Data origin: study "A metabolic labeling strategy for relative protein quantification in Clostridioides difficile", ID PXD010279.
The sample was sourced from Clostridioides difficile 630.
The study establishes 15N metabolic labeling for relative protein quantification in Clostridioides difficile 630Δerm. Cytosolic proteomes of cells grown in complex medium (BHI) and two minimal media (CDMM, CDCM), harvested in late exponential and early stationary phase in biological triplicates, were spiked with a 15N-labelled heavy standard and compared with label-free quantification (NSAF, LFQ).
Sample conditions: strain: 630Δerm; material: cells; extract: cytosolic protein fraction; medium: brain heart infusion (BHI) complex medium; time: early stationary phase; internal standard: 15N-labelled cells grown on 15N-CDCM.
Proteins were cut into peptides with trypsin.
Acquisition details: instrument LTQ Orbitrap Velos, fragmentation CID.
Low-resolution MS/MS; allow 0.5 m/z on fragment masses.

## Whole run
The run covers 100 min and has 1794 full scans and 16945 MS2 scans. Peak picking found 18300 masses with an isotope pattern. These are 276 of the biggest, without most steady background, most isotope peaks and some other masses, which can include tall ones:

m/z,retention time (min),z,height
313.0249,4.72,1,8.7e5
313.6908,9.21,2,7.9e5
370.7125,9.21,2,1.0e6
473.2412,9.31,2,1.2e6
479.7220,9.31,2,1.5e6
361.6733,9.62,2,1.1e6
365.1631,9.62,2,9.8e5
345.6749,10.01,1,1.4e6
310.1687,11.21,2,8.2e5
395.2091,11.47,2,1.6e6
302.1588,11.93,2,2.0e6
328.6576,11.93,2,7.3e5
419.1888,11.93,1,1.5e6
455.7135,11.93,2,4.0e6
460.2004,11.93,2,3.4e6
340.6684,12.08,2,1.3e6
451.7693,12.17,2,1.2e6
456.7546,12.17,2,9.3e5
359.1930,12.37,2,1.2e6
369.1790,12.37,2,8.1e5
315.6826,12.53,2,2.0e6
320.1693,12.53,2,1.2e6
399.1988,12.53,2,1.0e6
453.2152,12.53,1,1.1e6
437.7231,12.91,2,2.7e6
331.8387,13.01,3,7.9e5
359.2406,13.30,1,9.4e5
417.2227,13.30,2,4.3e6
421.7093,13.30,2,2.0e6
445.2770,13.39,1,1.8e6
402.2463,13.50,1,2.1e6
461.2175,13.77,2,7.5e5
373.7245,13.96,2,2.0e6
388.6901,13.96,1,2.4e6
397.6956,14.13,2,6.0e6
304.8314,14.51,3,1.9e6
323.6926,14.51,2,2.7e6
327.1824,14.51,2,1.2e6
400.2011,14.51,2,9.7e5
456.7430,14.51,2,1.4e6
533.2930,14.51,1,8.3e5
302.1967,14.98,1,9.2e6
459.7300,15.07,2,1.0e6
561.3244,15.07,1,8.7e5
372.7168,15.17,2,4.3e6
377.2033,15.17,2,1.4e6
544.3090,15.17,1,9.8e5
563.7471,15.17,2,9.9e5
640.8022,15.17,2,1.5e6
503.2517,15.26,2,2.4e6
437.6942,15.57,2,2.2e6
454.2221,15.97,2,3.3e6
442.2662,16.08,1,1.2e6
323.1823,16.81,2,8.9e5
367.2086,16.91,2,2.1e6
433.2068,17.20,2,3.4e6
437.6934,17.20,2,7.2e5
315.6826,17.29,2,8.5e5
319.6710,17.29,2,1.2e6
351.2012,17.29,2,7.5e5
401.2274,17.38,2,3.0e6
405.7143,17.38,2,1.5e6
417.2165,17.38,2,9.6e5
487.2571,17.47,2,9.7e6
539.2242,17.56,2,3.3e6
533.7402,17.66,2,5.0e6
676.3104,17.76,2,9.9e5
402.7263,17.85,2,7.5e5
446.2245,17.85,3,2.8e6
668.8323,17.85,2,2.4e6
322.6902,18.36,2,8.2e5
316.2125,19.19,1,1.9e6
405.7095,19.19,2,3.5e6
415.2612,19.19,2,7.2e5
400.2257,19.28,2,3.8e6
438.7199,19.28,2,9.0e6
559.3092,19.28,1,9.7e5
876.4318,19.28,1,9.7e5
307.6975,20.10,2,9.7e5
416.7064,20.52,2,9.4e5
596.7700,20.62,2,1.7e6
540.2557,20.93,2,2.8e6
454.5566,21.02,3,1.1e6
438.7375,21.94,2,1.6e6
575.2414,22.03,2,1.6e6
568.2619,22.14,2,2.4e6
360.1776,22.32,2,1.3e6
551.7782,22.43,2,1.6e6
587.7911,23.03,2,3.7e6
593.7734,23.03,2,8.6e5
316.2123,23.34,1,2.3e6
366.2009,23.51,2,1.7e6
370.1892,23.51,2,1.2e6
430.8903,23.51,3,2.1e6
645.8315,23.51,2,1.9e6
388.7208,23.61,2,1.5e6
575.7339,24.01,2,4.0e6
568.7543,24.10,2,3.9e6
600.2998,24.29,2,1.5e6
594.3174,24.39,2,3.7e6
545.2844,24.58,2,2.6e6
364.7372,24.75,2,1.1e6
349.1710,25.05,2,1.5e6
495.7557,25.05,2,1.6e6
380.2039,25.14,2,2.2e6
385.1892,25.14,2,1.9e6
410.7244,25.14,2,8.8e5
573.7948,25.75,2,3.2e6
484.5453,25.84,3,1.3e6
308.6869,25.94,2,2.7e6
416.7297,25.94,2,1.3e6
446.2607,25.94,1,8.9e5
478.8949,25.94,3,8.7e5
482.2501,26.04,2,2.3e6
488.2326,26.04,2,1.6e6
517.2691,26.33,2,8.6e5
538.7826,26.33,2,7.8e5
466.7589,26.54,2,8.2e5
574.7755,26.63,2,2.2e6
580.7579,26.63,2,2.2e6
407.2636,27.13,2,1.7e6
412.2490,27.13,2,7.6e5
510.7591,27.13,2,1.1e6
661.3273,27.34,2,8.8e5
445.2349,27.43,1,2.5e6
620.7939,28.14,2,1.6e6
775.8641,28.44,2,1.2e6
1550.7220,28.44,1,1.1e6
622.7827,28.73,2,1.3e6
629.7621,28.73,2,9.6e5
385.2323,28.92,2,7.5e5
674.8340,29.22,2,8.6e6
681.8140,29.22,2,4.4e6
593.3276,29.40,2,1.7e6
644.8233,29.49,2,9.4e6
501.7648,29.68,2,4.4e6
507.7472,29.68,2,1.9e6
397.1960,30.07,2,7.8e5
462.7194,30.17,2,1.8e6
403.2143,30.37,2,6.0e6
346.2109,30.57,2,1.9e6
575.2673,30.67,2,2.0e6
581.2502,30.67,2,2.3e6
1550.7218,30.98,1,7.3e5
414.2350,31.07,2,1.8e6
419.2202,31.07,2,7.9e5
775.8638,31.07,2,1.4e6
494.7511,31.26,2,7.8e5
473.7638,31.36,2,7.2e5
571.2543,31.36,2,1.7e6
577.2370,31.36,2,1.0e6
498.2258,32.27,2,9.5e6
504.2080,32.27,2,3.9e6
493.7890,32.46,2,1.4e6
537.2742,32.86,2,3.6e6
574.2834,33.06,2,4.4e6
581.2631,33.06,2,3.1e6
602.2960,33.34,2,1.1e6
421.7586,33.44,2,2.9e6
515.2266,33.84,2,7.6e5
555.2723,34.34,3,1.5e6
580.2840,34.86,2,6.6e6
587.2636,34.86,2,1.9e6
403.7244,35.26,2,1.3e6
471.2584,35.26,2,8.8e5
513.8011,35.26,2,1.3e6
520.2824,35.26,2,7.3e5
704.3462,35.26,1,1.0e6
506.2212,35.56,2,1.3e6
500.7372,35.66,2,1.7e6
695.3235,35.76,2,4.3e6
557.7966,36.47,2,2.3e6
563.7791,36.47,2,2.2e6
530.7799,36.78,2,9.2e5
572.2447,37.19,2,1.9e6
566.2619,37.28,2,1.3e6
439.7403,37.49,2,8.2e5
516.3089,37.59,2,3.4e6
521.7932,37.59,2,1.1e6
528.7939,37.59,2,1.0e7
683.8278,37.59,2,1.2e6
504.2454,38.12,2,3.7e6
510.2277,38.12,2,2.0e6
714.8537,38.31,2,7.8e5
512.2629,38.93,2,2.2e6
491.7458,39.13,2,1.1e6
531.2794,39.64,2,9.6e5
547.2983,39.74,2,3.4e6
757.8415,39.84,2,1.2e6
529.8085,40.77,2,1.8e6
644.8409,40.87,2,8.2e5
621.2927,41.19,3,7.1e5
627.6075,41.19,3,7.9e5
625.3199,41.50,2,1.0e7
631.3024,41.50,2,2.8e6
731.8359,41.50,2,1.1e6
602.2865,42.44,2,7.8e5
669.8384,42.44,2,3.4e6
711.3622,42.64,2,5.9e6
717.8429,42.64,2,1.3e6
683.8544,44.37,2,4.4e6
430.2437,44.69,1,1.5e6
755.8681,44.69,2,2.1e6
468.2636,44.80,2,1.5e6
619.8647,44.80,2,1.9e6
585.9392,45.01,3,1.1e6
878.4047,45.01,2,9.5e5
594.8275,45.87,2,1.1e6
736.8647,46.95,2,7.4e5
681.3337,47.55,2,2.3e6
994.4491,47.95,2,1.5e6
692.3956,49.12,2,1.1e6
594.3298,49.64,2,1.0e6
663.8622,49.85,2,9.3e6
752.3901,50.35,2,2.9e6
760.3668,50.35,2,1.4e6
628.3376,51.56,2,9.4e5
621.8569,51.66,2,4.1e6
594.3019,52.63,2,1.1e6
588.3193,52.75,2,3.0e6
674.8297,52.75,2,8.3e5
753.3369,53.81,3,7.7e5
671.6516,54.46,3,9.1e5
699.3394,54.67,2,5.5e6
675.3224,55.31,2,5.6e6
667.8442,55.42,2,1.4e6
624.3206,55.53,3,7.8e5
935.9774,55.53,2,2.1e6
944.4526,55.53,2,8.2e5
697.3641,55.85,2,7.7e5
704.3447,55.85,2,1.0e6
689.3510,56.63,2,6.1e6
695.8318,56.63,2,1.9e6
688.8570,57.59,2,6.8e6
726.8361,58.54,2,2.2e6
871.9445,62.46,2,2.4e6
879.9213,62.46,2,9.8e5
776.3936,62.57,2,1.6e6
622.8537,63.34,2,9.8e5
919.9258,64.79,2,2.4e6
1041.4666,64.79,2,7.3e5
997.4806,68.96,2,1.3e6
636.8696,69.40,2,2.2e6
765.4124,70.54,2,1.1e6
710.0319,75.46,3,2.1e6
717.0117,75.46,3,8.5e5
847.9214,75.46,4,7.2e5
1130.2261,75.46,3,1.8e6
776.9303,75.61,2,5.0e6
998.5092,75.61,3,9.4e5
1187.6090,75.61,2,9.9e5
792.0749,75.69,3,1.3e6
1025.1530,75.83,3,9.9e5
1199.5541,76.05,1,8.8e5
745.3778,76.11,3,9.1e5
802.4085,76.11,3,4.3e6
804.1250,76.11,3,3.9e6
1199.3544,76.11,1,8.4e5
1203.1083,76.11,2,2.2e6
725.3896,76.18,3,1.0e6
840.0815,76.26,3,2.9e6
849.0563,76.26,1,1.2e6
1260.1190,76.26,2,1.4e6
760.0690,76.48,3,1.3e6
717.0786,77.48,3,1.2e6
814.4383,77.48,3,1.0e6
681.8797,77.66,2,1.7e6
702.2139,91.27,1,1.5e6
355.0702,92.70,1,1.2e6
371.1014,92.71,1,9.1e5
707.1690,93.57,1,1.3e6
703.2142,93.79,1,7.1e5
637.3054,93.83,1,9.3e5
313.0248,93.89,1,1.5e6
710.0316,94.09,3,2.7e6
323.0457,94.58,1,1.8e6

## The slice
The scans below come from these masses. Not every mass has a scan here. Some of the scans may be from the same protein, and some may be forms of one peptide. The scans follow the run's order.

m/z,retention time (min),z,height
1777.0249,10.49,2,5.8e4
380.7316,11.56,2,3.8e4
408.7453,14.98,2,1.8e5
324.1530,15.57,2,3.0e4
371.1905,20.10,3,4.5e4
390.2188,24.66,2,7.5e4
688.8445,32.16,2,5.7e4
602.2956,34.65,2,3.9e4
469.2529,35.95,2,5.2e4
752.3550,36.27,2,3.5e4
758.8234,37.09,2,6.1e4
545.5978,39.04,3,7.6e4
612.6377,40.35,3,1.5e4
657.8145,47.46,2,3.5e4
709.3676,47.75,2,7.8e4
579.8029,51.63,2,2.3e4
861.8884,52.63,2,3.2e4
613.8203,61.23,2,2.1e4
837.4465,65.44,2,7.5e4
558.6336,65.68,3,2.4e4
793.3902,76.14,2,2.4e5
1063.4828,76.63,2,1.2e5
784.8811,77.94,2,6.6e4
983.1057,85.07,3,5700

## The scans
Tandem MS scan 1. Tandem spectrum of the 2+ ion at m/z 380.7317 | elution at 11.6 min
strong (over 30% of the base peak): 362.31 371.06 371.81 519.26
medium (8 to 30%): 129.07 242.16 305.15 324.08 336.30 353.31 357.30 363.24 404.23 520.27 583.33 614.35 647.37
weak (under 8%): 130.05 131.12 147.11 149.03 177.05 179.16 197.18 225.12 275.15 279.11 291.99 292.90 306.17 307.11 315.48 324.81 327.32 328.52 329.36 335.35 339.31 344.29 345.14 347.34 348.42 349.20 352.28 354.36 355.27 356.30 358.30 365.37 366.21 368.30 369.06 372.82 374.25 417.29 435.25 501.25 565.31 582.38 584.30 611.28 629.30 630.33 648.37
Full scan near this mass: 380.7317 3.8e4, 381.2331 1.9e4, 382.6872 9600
Interpreted peaks: 519.26 y5; 129.07 y1-H2O; 647.37 y6; 324.08 y6^2; 242.16 b2; 520.27 y5 13C; 404.23 y4; 614.35 b6; 357.30 b3; 147.11 y1; 347.34 y3; 648.37 y6 13C; 225.12 b2-NH3
Matches: {"LKDGSIK": "fairly high, 90%"}

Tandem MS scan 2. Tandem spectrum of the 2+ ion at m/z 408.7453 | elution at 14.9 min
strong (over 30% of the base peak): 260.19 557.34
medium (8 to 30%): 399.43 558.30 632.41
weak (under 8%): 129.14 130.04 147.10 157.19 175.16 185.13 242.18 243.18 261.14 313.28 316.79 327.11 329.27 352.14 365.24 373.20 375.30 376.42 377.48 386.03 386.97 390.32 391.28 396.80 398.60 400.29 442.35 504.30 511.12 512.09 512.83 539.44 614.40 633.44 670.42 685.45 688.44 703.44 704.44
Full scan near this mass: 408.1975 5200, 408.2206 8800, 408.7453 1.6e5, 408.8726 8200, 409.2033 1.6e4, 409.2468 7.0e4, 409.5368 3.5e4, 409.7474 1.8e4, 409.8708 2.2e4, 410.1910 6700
Interpreted peaks: 557.34 b5; 260.19 y2; 399.43 precursor-H2O^2; 632.41 y5; 558.30 b5 13C; 703.44 y6; 242.18 y2-H2O; 129.14 y1-H2O; 316.79 y5^2; 670.42 b6; 352.14 y6^2; 504.30 y4; 147.10 y1; 185.13 b2; 157.19 a2; 633.44 y5 13C; 704.44 y6 13C
Matches: {"IAKEDLK": "fairly high, 90%"}

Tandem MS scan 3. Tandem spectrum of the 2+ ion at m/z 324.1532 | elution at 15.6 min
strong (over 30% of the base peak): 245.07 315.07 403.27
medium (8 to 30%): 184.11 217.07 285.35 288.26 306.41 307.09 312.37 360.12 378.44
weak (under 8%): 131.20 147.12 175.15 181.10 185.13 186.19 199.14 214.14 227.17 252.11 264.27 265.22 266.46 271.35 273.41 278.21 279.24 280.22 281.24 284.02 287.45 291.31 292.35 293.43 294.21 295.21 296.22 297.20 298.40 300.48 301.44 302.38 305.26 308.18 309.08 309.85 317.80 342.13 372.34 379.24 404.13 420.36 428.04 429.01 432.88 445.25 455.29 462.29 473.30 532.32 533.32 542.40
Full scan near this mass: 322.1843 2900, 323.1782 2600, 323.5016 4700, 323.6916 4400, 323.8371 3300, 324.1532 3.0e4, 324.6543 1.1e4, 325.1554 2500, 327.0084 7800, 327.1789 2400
Interpreted peaks: none made
Matches: unidentified

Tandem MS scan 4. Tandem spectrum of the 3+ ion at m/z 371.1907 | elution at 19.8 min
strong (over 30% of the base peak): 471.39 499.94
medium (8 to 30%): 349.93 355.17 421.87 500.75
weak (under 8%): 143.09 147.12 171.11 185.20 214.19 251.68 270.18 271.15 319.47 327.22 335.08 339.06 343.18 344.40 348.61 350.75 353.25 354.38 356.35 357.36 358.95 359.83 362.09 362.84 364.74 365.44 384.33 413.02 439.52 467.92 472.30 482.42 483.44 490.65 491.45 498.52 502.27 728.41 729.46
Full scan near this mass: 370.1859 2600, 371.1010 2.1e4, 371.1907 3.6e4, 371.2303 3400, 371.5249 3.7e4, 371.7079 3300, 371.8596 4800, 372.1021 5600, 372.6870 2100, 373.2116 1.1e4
Interpreted peaks: 499.94 y9^2; 471.39 y8^2; 355.17 y3; 421.87 y7^2; 171.11 b2; 364.74 y6^2; 728.41 y6; 356.35 y3 13C; 502.27 y4; 384.33 b4; 483.44 b9^2; 729.46 y6 13C
Matches: {"LGVNPEM[Oxidation]AHK": "high, 99%"}
Source protein: glutamine synthetase (glnA, Q18BL0)

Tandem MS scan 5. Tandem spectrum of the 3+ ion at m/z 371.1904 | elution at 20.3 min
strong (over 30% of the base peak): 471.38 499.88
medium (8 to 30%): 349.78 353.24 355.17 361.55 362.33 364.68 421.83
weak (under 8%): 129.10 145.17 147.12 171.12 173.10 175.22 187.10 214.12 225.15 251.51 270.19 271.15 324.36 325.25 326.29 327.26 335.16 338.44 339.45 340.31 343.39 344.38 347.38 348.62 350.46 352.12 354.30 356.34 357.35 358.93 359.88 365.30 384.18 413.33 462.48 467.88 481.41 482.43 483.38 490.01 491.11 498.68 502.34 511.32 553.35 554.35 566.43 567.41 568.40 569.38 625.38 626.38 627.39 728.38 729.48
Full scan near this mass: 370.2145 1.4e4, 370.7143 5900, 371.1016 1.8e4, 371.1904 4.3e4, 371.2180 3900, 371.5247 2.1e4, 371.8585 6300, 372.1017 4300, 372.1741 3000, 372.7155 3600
The same precursor as scan 4. The peaks in common include that scan's b4, y3, y4, y6, y6^2, y7^2, y8^2 and y9^2.
Interpreted peaks: 499.88 y9^2; 471.38 y8^2; 355.17 y3; 421.83 y7^2; 364.68 y6^2; 728.38 y6; 356.34 y3 13C; 171.12 b2; 502.34 y4; 384.18 b4; 729.48 y6 13C
Matches: {"LGVNPEM[Oxidation]AHK": "high, 99%"}
Source protein: glutamine synthetase (glnA, Q18BL0)

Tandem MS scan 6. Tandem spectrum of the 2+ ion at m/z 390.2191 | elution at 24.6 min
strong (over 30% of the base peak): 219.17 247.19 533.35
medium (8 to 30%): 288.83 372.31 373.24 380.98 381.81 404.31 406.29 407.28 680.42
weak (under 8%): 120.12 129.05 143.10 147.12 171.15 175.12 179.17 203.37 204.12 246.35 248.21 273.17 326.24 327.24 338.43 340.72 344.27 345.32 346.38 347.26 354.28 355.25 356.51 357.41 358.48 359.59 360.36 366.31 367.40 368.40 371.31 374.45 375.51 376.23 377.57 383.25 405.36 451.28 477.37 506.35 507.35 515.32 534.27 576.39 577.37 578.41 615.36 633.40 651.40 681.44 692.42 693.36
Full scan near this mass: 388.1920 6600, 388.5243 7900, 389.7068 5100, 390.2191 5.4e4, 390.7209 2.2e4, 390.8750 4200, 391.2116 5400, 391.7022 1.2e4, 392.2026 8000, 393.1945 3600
Interpreted peaks: 533.35 y5; 219.17 a2; 247.19 b2; 680.42 y6; 404.31 y4; 534.27 b5; 120.12 F immonium; 376.23 b3; 515.32 y5-H2O; 506.35 a5; 633.40 b6; 681.44 y6 13C; 147.12 y1; 347.26 y3; 405.36 y4 13C
Matches: {"VFEGTVK": "high, 99%"}
Source protein: Elongation factor 4 (lepA, Q182F4)

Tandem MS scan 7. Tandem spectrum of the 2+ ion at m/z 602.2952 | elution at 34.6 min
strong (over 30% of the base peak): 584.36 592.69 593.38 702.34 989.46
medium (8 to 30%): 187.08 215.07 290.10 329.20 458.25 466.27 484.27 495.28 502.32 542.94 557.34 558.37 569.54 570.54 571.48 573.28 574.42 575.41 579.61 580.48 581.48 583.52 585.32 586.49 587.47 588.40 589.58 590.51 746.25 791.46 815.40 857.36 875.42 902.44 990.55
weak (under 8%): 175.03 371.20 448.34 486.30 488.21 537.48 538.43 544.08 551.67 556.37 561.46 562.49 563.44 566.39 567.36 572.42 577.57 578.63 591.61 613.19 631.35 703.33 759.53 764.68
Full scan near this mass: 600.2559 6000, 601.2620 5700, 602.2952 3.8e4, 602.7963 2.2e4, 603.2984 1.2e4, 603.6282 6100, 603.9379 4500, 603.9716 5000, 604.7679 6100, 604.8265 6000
Interpreted peaks: 593.38 precursor-H2O^2; 989.46 y9; 702.34 y6; 573.28 y5; 329.20 y3; 495.28 y9^2; 902.44 y8; 815.40 y7; 458.25 y4; 746.25 b7; 484.27 b5-H2O; 875.42 b8; 187.08 a2; 990.55 y9 13C; 215.07 b2; 857.36 b8-H2O; 502.32 b5; 574.42 y5 13C; 175.03 y1; 371.20 b4-H2O; 631.35 b6; 703.33 y6 13C
Matches: {"TLSSLEDEPGR": "high, 99%"}
Source protein: Formate dehydrogenase-H (Selenocysteine) (fdhF, Q180G2)

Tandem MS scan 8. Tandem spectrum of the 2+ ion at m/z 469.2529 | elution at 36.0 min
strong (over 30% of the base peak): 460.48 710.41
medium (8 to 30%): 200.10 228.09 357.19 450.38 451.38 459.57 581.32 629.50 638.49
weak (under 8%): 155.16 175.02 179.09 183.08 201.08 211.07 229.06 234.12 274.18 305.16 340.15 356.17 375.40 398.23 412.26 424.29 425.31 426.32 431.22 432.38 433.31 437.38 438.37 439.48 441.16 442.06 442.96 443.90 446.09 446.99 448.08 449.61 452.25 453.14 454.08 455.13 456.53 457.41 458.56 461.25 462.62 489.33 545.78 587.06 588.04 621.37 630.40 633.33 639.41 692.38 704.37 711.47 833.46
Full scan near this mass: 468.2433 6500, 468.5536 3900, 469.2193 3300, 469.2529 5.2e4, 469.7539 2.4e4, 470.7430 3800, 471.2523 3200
Interpreted peaks: 710.41 y6; 460.48 precursor-H2O^2; 581.32 y5; 228.09 b2; 200.10 a2; 357.19 b3; 711.47 y6 13C; 412.26 y7^2; 234.12 y2; 692.38 y6-H2O; 305.16 y3; 211.07 b2-NH3; 340.15 b3-NH3; 633.33 b5; 704.37 b6
Matches: {"NLEIYASK": "high, 99%"}
Source protein: glutamine synthetase (glnA, Q18BL0)

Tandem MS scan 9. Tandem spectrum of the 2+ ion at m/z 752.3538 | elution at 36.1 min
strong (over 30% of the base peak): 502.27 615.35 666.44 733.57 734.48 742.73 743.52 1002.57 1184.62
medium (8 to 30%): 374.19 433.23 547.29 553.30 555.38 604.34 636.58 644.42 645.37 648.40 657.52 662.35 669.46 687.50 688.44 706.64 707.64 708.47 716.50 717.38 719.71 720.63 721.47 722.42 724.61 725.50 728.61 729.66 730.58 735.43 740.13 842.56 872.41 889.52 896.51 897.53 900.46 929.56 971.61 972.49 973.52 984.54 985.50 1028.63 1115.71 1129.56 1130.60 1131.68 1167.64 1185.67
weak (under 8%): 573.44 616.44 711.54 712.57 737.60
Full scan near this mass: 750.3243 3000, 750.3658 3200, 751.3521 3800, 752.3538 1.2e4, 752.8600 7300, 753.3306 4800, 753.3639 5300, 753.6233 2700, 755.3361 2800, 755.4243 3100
Interpreted peaks: none made
Matches: unknown

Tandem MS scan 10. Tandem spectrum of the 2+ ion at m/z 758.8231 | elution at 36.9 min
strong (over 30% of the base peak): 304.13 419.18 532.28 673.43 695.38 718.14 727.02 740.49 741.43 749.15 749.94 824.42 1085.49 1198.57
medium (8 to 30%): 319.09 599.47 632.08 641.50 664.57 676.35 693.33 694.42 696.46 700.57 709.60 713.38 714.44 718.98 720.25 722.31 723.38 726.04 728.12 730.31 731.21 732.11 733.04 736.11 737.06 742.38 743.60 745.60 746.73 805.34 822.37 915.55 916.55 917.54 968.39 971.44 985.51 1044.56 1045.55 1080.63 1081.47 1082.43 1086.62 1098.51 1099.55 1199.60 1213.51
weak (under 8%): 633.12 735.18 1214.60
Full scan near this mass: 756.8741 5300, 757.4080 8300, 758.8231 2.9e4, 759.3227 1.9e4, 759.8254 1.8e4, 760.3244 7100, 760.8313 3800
Interpreted peaks: 1085.49 y8; 673.43 y10^2; 419.18 y3; 695.38 y5; 304.13 y2; 1198.57 y9; 532.28 y4; 824.42 y6; 1081.47 b9-NH3; 1098.51 b9; 971.44 y7; 1213.51 b10; 1086.62 y8 13C; 968.39 b8-NH3; 730.31 y11^2; 693.33 b6; 676.35 b6-NH3; 985.51 b8; 805.34 b7-NH3; 696.46 y5 13C; 319.09 b3; 1199.60 y9 13C; 1099.55 b9 13C; 1082.43 b9-NH3 13C; 822.37 b7; 1214.60 b10 13C
Matches: {"GNM[Oxidation]LNM[Oxidation]EYIDER": "high, 99%"}
Source protein: Elongation factor 4 (lepA, Q182F4)

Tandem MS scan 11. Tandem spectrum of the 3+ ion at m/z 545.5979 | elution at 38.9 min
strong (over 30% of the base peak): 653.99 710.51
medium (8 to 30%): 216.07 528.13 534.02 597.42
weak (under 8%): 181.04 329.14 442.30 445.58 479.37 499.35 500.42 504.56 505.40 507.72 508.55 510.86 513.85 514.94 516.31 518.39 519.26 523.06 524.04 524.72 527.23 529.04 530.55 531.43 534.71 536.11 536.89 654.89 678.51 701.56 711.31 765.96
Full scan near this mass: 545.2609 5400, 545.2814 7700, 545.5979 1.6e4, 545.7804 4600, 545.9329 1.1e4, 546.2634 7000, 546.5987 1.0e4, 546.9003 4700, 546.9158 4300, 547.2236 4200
Interpreted peaks: 710.51 y11^2; 653.99 y10^2; 597.42 y9^2; 216.07 b2; 329.14 b3; 524.04 b9^2
Matches: {"SQLLDNM[Oxidation]DLERER": "medium, 75%"}
Source protein: Elongation factor 4 (lepA, Q182F4), if the peptide is right

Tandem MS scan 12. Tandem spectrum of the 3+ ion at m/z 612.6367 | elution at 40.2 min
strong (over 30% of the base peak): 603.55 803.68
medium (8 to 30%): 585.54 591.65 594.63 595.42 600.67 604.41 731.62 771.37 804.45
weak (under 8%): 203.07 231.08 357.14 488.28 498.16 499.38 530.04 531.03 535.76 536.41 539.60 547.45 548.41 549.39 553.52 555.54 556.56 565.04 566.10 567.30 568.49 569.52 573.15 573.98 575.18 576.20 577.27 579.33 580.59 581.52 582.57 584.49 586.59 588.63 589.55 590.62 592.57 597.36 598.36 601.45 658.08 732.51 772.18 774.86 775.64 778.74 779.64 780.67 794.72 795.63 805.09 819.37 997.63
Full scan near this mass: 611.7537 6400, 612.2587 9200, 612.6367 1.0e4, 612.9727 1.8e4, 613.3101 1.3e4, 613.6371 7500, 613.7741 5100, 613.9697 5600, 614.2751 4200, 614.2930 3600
Interpreted peaks: 803.68 y15^2; 603.55 y5; 600.67 y11^2; 591.65 y11-H2O^2; 585.54 y5-H2O; 731.62 y6 or y13^2; 604.41 y5 13C; 565.04 y10^2; 586.59 y5-H2O 13C
Matches: {"TEGSM[Oxidation]DAGNLIKPM[Oxidation]LAR": "fairly high, 90%"}
Source protein: Chaperone protein ClpB (clpB, Q187Y8)

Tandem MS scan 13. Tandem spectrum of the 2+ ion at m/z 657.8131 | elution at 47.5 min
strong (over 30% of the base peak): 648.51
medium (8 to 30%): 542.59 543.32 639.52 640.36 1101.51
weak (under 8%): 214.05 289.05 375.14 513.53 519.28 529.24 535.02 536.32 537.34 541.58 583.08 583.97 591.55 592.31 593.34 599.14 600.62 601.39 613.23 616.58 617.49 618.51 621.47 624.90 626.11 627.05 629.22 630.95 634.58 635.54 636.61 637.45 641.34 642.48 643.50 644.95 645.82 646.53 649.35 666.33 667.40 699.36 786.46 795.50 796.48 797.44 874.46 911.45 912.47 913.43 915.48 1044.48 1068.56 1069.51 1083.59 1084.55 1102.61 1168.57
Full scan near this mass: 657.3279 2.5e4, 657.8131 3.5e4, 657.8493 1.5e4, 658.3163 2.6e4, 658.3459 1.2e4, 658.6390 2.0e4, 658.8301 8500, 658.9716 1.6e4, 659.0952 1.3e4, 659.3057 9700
Interpreted peaks: 648.51 precursor-H2O^2; 1101.51 y9; 542.59 y9-H2O^2; 915.48 y7; 786.46 y6; 1102.61 y9 13C; 529.24 b5; 1083.59 y9-H2O; 214.05 b2
Matches: {"NVGEESFYLEK": "high, 99%"}
Source protein: glutamine synthetase (glnA, Q18BL0)

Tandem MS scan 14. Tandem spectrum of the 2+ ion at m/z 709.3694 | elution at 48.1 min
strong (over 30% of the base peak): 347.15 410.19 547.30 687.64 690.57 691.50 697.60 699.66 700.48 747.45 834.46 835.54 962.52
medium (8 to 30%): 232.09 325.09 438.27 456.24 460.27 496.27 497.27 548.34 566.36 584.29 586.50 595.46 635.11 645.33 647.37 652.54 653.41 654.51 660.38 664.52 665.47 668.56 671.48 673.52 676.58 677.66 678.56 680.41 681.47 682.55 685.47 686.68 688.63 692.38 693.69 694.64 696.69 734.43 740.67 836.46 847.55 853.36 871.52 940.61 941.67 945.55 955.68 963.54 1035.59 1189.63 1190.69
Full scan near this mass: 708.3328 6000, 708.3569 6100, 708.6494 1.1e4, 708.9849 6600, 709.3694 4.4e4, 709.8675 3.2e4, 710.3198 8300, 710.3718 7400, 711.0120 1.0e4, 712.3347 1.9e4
Interpreted peaks: 834.46 y8; 962.52 y9; 547.30 y5; 835.54 y8 13C; 747.45 y7; 347.15 y3; 963.54 y9 13C; 653.41 b7-H2O; 660.38 y6; 595.46 y12^2; 438.27 b5-H2O; 1189.63 y12; 566.36 b6-H2O; 548.34 y5 13C; 460.27 y4; 456.24 b5; 871.52 b9; 584.29 b6; 325.09 b4-H2O; 671.48 b7; 232.09 y2; 654.51 b7-H2O 13C; 1190.69 y12 13C
Matches: {"EVGGIQSSISIDGR": "high, 99%"}
Source protein: glutamine synthetase (glnA, Q18BL0)

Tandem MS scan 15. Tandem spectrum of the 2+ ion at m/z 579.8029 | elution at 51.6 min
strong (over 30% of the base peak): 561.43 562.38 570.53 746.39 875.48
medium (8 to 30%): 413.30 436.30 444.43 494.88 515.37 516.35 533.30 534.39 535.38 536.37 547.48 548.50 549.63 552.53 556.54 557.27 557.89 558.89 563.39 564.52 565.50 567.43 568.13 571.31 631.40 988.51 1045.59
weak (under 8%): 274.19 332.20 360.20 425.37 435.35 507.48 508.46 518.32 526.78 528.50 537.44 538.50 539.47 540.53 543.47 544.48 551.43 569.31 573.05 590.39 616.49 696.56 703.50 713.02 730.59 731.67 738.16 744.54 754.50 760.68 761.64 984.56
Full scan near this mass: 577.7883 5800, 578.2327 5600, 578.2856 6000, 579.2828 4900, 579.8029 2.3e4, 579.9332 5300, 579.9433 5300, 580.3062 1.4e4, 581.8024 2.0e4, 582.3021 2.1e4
Interpreted peaks: 570.53 precursor-H2O^2; 746.39 y6; 875.48 y7; 494.88 y8^2; 1045.59 y9; 631.40 y5; 988.51 y8; 516.35 y4; 413.30 b4; 754.50 b7-H2O; 984.56 b9; 274.19 y2
Matches: {"LGIEDDELVR": "high, 99%"}
Source protein: Formate dehydrogenase-H (Selenocysteine) (fdhF, Q180G2)

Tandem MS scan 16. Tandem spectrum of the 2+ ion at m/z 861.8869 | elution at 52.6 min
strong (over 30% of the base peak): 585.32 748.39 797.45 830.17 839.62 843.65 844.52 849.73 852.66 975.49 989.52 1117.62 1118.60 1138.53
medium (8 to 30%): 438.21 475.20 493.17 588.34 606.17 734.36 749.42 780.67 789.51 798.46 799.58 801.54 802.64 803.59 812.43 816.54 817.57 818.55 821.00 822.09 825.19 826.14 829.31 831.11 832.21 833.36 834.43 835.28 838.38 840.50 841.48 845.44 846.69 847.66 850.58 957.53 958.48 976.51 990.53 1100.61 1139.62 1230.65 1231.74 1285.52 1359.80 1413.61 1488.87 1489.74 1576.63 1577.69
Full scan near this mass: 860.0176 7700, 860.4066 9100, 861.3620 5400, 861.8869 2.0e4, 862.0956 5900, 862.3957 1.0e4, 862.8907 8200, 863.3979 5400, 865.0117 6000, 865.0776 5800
Interpreted peaks: 1117.62 y8; 748.39 y5; 852.66 precursor-H2O^2; 989.52 y7; 585.32 y4; 975.49 b8; 1138.53 b9; 1118.60 y8 13C; 1576.63 b12; 1230.65 y9; 606.17 b5; 1285.52 b10; 990.53 y7 13C; 1577.69 b12 13C; 1488.87 y11; 734.36 b6; 493.17 b4; 1231.74 y9 13C; 749.42 y5 13C; 1413.61 b11; 588.34 b5-H2O; 976.51 b8 13C; 438.21 y3; 957.53 b8-H2O; 1139.62 b9 13C; 475.20 b4-H2O; 1359.80 y10; 1489.74 y11 13C
Matches: {"SM[Oxidation]EEIQQLYM[Oxidation]QYK": "high, 99%"}
Source protein: glutamine synthetase (glnA, Q18BL0)

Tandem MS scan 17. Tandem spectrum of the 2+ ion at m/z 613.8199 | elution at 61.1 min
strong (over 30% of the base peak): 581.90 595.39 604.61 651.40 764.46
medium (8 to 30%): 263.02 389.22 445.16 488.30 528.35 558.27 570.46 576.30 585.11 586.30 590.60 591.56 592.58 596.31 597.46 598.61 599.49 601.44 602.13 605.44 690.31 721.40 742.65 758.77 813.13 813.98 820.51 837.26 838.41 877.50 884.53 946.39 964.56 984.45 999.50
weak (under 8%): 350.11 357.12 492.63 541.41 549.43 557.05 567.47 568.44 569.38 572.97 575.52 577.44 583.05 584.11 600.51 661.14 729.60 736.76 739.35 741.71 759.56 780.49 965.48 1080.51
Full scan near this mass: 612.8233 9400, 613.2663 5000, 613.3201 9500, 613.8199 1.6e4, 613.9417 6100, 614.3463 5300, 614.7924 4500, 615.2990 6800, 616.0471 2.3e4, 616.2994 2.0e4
Interpreted peaks: 604.61 precursor-H2O^2; 764.46 y6; 651.40 y5; 877.50 y7; 964.56 y8; 389.22 y3; 263.02 b2; 488.30 y4; 576.30 b5; 838.41 b7; 445.16 b4-H2O; 558.27 b5-H2O; 721.40 b6-H2O; 350.11 b3; 739.35 b6; 1080.51 b9; 965.48 y8 13C
Matches: {"M[Oxidation]DSLLYVIEK": "high, 99%"}
Source protein: glutamine synthetase (glnA, Q18BL0)

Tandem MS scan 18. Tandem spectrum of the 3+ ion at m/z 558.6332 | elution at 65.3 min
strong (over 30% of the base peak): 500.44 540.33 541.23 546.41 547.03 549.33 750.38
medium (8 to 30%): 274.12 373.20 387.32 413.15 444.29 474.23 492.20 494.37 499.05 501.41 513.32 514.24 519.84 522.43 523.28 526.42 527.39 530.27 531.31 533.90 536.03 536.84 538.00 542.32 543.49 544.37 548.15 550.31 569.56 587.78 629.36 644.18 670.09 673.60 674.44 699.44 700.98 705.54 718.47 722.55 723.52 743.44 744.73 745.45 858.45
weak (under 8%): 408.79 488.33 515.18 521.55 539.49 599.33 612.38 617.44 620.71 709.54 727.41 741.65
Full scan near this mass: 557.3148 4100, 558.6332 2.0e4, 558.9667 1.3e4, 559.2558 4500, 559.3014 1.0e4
Interpreted peaks: 546.41 b5; 500.44 y4; 750.38 b14^2; 700.98 b13^2; 387.32 y3; 587.78 b11^2; 858.45 y7; 274.12 y2; 501.41 y4 13C; 674.44 b6; 523.28 b10^2; 745.45 b7; 743.44 y6; 373.20 b7^2; 670.09 y12^2; 629.36 y5; 408.79 b8^2; 741.65 b14-H2O^2; 727.41 b7-H2O
Matches: {"FSTPLQAADNELLVR": "fairly high, 90%"}
Source protein: glutamine synthetase (glnA, Q18BL0)

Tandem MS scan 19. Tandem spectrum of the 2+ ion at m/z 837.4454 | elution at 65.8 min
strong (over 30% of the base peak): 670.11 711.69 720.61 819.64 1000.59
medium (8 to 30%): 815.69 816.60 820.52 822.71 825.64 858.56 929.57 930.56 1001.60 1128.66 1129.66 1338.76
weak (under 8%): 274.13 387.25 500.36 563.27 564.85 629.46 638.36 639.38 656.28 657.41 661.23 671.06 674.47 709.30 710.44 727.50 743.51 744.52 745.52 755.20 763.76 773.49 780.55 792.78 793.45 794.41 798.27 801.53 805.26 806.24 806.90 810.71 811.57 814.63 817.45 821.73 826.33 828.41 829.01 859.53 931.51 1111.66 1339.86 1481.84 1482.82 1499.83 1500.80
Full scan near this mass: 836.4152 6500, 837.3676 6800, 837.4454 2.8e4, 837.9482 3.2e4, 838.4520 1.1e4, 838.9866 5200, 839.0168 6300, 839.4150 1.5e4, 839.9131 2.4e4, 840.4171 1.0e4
The same neutral mass as scan 18, at another charge. Recurring here: that scan's b7, y2, y3, y4, y5, y6, y7 and y12^2.
Interpreted peaks: 670.11 y12^2; 711.69 y13-H2O^2; 720.61 y13^2; 1000.59 y9; 929.57 y8; 1128.66 y10; 858.56 y7; 1001.60 y9 13C; 930.56 y8 13C; 1338.76 y12; 1129.66 y10 13C; 1499.83 b14; 1339.86 y12 13C; 743.51 y6; 500.36 y4; 387.25 y3; 859.53 y7 13C; 745.52 b7; 1111.66 y10-NH3; 564.85 y10^2; 727.50 b7-H2O; 1500.80 b14 13C; 674.47 b6; 744.52 y6 13C; 1481.84 b14-H2O; 931.51 b9; 629.46 y5; 274.13 y2
Matches: {"FSTPLQAADNELLVR": "high, 99%"}
Source protein: glutamine synthetase (glnA, Q18BL0)

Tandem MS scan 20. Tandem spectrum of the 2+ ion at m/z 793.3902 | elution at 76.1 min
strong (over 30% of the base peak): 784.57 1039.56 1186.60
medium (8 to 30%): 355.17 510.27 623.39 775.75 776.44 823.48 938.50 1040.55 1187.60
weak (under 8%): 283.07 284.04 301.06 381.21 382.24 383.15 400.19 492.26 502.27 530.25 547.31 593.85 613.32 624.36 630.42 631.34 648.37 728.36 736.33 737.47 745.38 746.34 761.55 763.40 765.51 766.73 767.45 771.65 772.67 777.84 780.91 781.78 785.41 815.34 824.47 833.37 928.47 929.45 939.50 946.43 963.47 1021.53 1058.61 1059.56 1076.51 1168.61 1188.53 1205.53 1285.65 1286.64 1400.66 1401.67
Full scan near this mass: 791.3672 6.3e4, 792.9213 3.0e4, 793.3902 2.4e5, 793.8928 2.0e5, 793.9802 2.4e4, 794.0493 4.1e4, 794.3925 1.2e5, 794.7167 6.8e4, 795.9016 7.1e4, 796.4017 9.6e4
Interpreted peaks: 784.57 precursor-H2O^2; 1039.56 y9; 1186.60 y10; 938.50 y8; 1040.55 y9 13C; 823.48 y7; 623.39 y5; 510.27 y4; 383.15 b4-NH3; 939.50 y8 13C; 530.25 b5-NH3; 381.21 y3; 745.38 b7-H2O; 736.33 y6; 824.47 y7 13C; 1285.65 y11; 1059.56 b10-NH3; 1286.64 y11 13C; 631.34 b6-NH3; 763.40 b7; 400.19 b4; 547.31 b5; 624.36 y5 13C; 1168.61 y10-H2O; 1021.53 y9-H2O; 1076.51 b10; 1058.61 b10-H2O; 946.43 b9-NH3; 301.06 b3; 492.26 y4-H2O; 833.37 b8-NH3; 283.07 b3-H2O; 593.85 y10^2; 1400.66 y12; 737.47 y6 13C; 963.47 b9; 1401.67 y12 13C
Matches: {"QGDVFTDSIIESFK": "high, 99%"}
Source protein: glutamine synthetase (glnA, Q18BL0)

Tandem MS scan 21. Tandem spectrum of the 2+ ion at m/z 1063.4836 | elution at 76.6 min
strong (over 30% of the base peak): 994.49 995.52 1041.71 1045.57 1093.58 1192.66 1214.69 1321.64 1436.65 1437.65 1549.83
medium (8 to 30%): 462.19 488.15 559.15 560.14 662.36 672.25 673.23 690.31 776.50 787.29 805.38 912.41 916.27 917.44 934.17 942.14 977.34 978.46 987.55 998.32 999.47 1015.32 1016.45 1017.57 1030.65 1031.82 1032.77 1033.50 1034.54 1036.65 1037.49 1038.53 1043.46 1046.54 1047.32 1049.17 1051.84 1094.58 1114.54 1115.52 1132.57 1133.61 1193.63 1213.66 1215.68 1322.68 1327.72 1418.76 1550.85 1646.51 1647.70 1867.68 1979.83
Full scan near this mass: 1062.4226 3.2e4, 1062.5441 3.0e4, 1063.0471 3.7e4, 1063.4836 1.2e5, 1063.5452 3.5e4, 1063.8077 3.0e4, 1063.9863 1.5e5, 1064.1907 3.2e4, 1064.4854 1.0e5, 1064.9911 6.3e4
Interpreted peaks: 1093.58 y9; 994.49 y8; 1436.65 y12; 1192.66 y10; 1437.65 y12 13C; 995.52 y8 13C; 1549.83 y13; 1321.64 y11; 559.15 b5-H2O; 1094.58 y9 13C; 672.25 b6-H2O; 1033.50 b9; 1193.63 y10 13C; 488.15 b4-H2O; 776.50 y7; 1550.85 y13 13C; 1132.57 b10; 662.36 y6; 916.27 b8-H2O; 1322.68 y11 13C; 462.19 y4; 1115.52 b10-NH3; 1114.54 b10-H2O; 942.14 y16^2; 1034.54 b9 13C; 787.29 b7-H2O; 1418.76 y12-H2O; 690.31 b6; 1133.61 b10 13C; 805.38 b7; 1979.83 b17
Matches: {"ENM[Oxidation]DALDEVVW[Dioxidation]NSISDLK": "fairly high, 90%"}
Source protein: glutamine synthetase (glnA, Q18BL0)

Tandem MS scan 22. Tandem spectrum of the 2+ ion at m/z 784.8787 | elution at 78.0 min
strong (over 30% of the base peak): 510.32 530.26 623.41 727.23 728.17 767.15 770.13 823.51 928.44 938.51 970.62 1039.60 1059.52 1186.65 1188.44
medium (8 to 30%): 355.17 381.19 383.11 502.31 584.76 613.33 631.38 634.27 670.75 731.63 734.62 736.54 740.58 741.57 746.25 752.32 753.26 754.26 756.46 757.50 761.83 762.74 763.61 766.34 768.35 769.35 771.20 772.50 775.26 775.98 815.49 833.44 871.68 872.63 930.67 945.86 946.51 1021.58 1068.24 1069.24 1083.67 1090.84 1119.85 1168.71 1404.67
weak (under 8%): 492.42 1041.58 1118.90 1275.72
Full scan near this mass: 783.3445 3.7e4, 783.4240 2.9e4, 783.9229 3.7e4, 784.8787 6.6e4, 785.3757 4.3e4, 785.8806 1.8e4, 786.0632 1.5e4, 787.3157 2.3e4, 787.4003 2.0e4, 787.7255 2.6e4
Against scan 20, the neutral mass is about 17.02 Da lighter. Shared peaks include scan 20's y3, y4, y5, y6, y7, y8, y9 and y10. Shifted by that mass: scan 20's b4 to 383.11, b5 to 530.26, b7 to 746.25, b9 to 946.51, b10 to 1059.52.
Interpreted peaks: 1039.60 y9; 1059.52 b10; 1186.65 y10; 928.44 b9-H2O; 510.32 y4; 623.41 y5; 938.51 y8; 1188.44 b11; 530.26 b5; 823.51 y7; 775.98 precursor-H2O^2; 383.11 b4; 381.19 y3; 355.17 a4; 946.51 b9; 631.38 b6; 833.44 b8; 736.54 y6; 746.25 b7; 1021.58 y9-H2O; 1404.67 b13-H2O; 613.33 b6-H2O; 502.31 a5; 1275.72 b12; 1041.58 b10-H2O; 492.42 y4-H2O
Matches: {"[Gln->pyro-Glu]-QGDVFTDSIIESFK": "high, 99%"}
Source protein: glutamine synthetase (glnA, Q18BL0)

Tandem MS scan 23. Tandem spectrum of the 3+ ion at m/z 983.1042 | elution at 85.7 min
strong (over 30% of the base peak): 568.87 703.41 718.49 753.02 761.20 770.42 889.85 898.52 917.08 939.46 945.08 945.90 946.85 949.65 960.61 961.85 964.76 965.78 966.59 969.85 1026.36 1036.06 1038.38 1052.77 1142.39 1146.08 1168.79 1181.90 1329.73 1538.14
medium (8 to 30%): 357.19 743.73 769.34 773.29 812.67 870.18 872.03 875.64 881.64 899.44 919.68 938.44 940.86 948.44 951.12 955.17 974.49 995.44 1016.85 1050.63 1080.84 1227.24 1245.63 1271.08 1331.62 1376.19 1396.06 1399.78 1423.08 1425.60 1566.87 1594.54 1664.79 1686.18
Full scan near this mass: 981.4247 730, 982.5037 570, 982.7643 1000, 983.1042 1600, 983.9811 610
Interpreted peaks: none made
Matches: unknown

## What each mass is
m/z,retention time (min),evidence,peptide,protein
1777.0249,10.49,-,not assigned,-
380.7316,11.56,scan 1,LKDGSIK,-
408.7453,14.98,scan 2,IAKEDLK,-
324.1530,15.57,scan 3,not assigned,-
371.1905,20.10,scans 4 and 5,LGVNPEM[Oxidation]AHK,glnA
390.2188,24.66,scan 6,VFEGTVK,lepA
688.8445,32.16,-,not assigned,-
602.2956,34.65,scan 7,TLSSLEDEPGR,fdhF
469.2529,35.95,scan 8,NLEIYASK,glnA
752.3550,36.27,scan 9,not assigned,-
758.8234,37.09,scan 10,GNM[Oxidation]LNM[Oxidation]EYIDER,lepA
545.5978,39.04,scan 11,SQLLDNM[Oxidation]DLERER (uncertain),"lepA, if the peptide is right"
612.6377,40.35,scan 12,TEGSM[Oxidation]DAGNLIKPM[Oxidation]LAR,clpB
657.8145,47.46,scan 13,NVGEESFYLEK,glnA
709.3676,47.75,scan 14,EVGGIQSSISIDGR,glnA
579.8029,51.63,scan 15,LGIEDDELVR,fdhF
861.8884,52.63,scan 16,SM[Oxidation]EEIQQLYM[Oxidation]QYK,glnA
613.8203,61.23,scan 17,M[Oxidation]DSLLYVIEK,glnA
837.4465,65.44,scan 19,FSTPLQAADNELLVR,glnA
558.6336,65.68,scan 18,FSTPLQAADNELLVR,glnA
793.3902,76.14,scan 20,QGDVFTDSIIESFK,glnA
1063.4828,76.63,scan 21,ENM[Oxidation]DALDEVVW[Dioxidation]NSISDLK,glnA
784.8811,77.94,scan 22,[Gln->pyro-Glu]-QGDVFTDSIIESFK,glnA
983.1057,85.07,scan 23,not assigned,-

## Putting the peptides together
- Scans 4, 5, 8, 13, 14, 16, 17, 18, 19, 20, 21 and 22: 9 peptides of glutamine synthetase (glnA, Q18BL0). These scans cover residues 1-10, 225-248, 262-276, 455-465, 501-508, 514-527, 560-577 and 616-628 of its 632 residues.
- Scans 6 and 10: 2 peptides of Elongation factor 4 (lepA, Q182F4). These scans cover residues 216-222 and 431-442 of its 601 residues. Scan 11 may belong here too.
- Scans 7 and 15: 2 peptides of Formate dehydrogenase-H (Selenocysteine) (fdhF, Q180G2). These scans cover residues 597-607 and 618-627 of its 714 residues.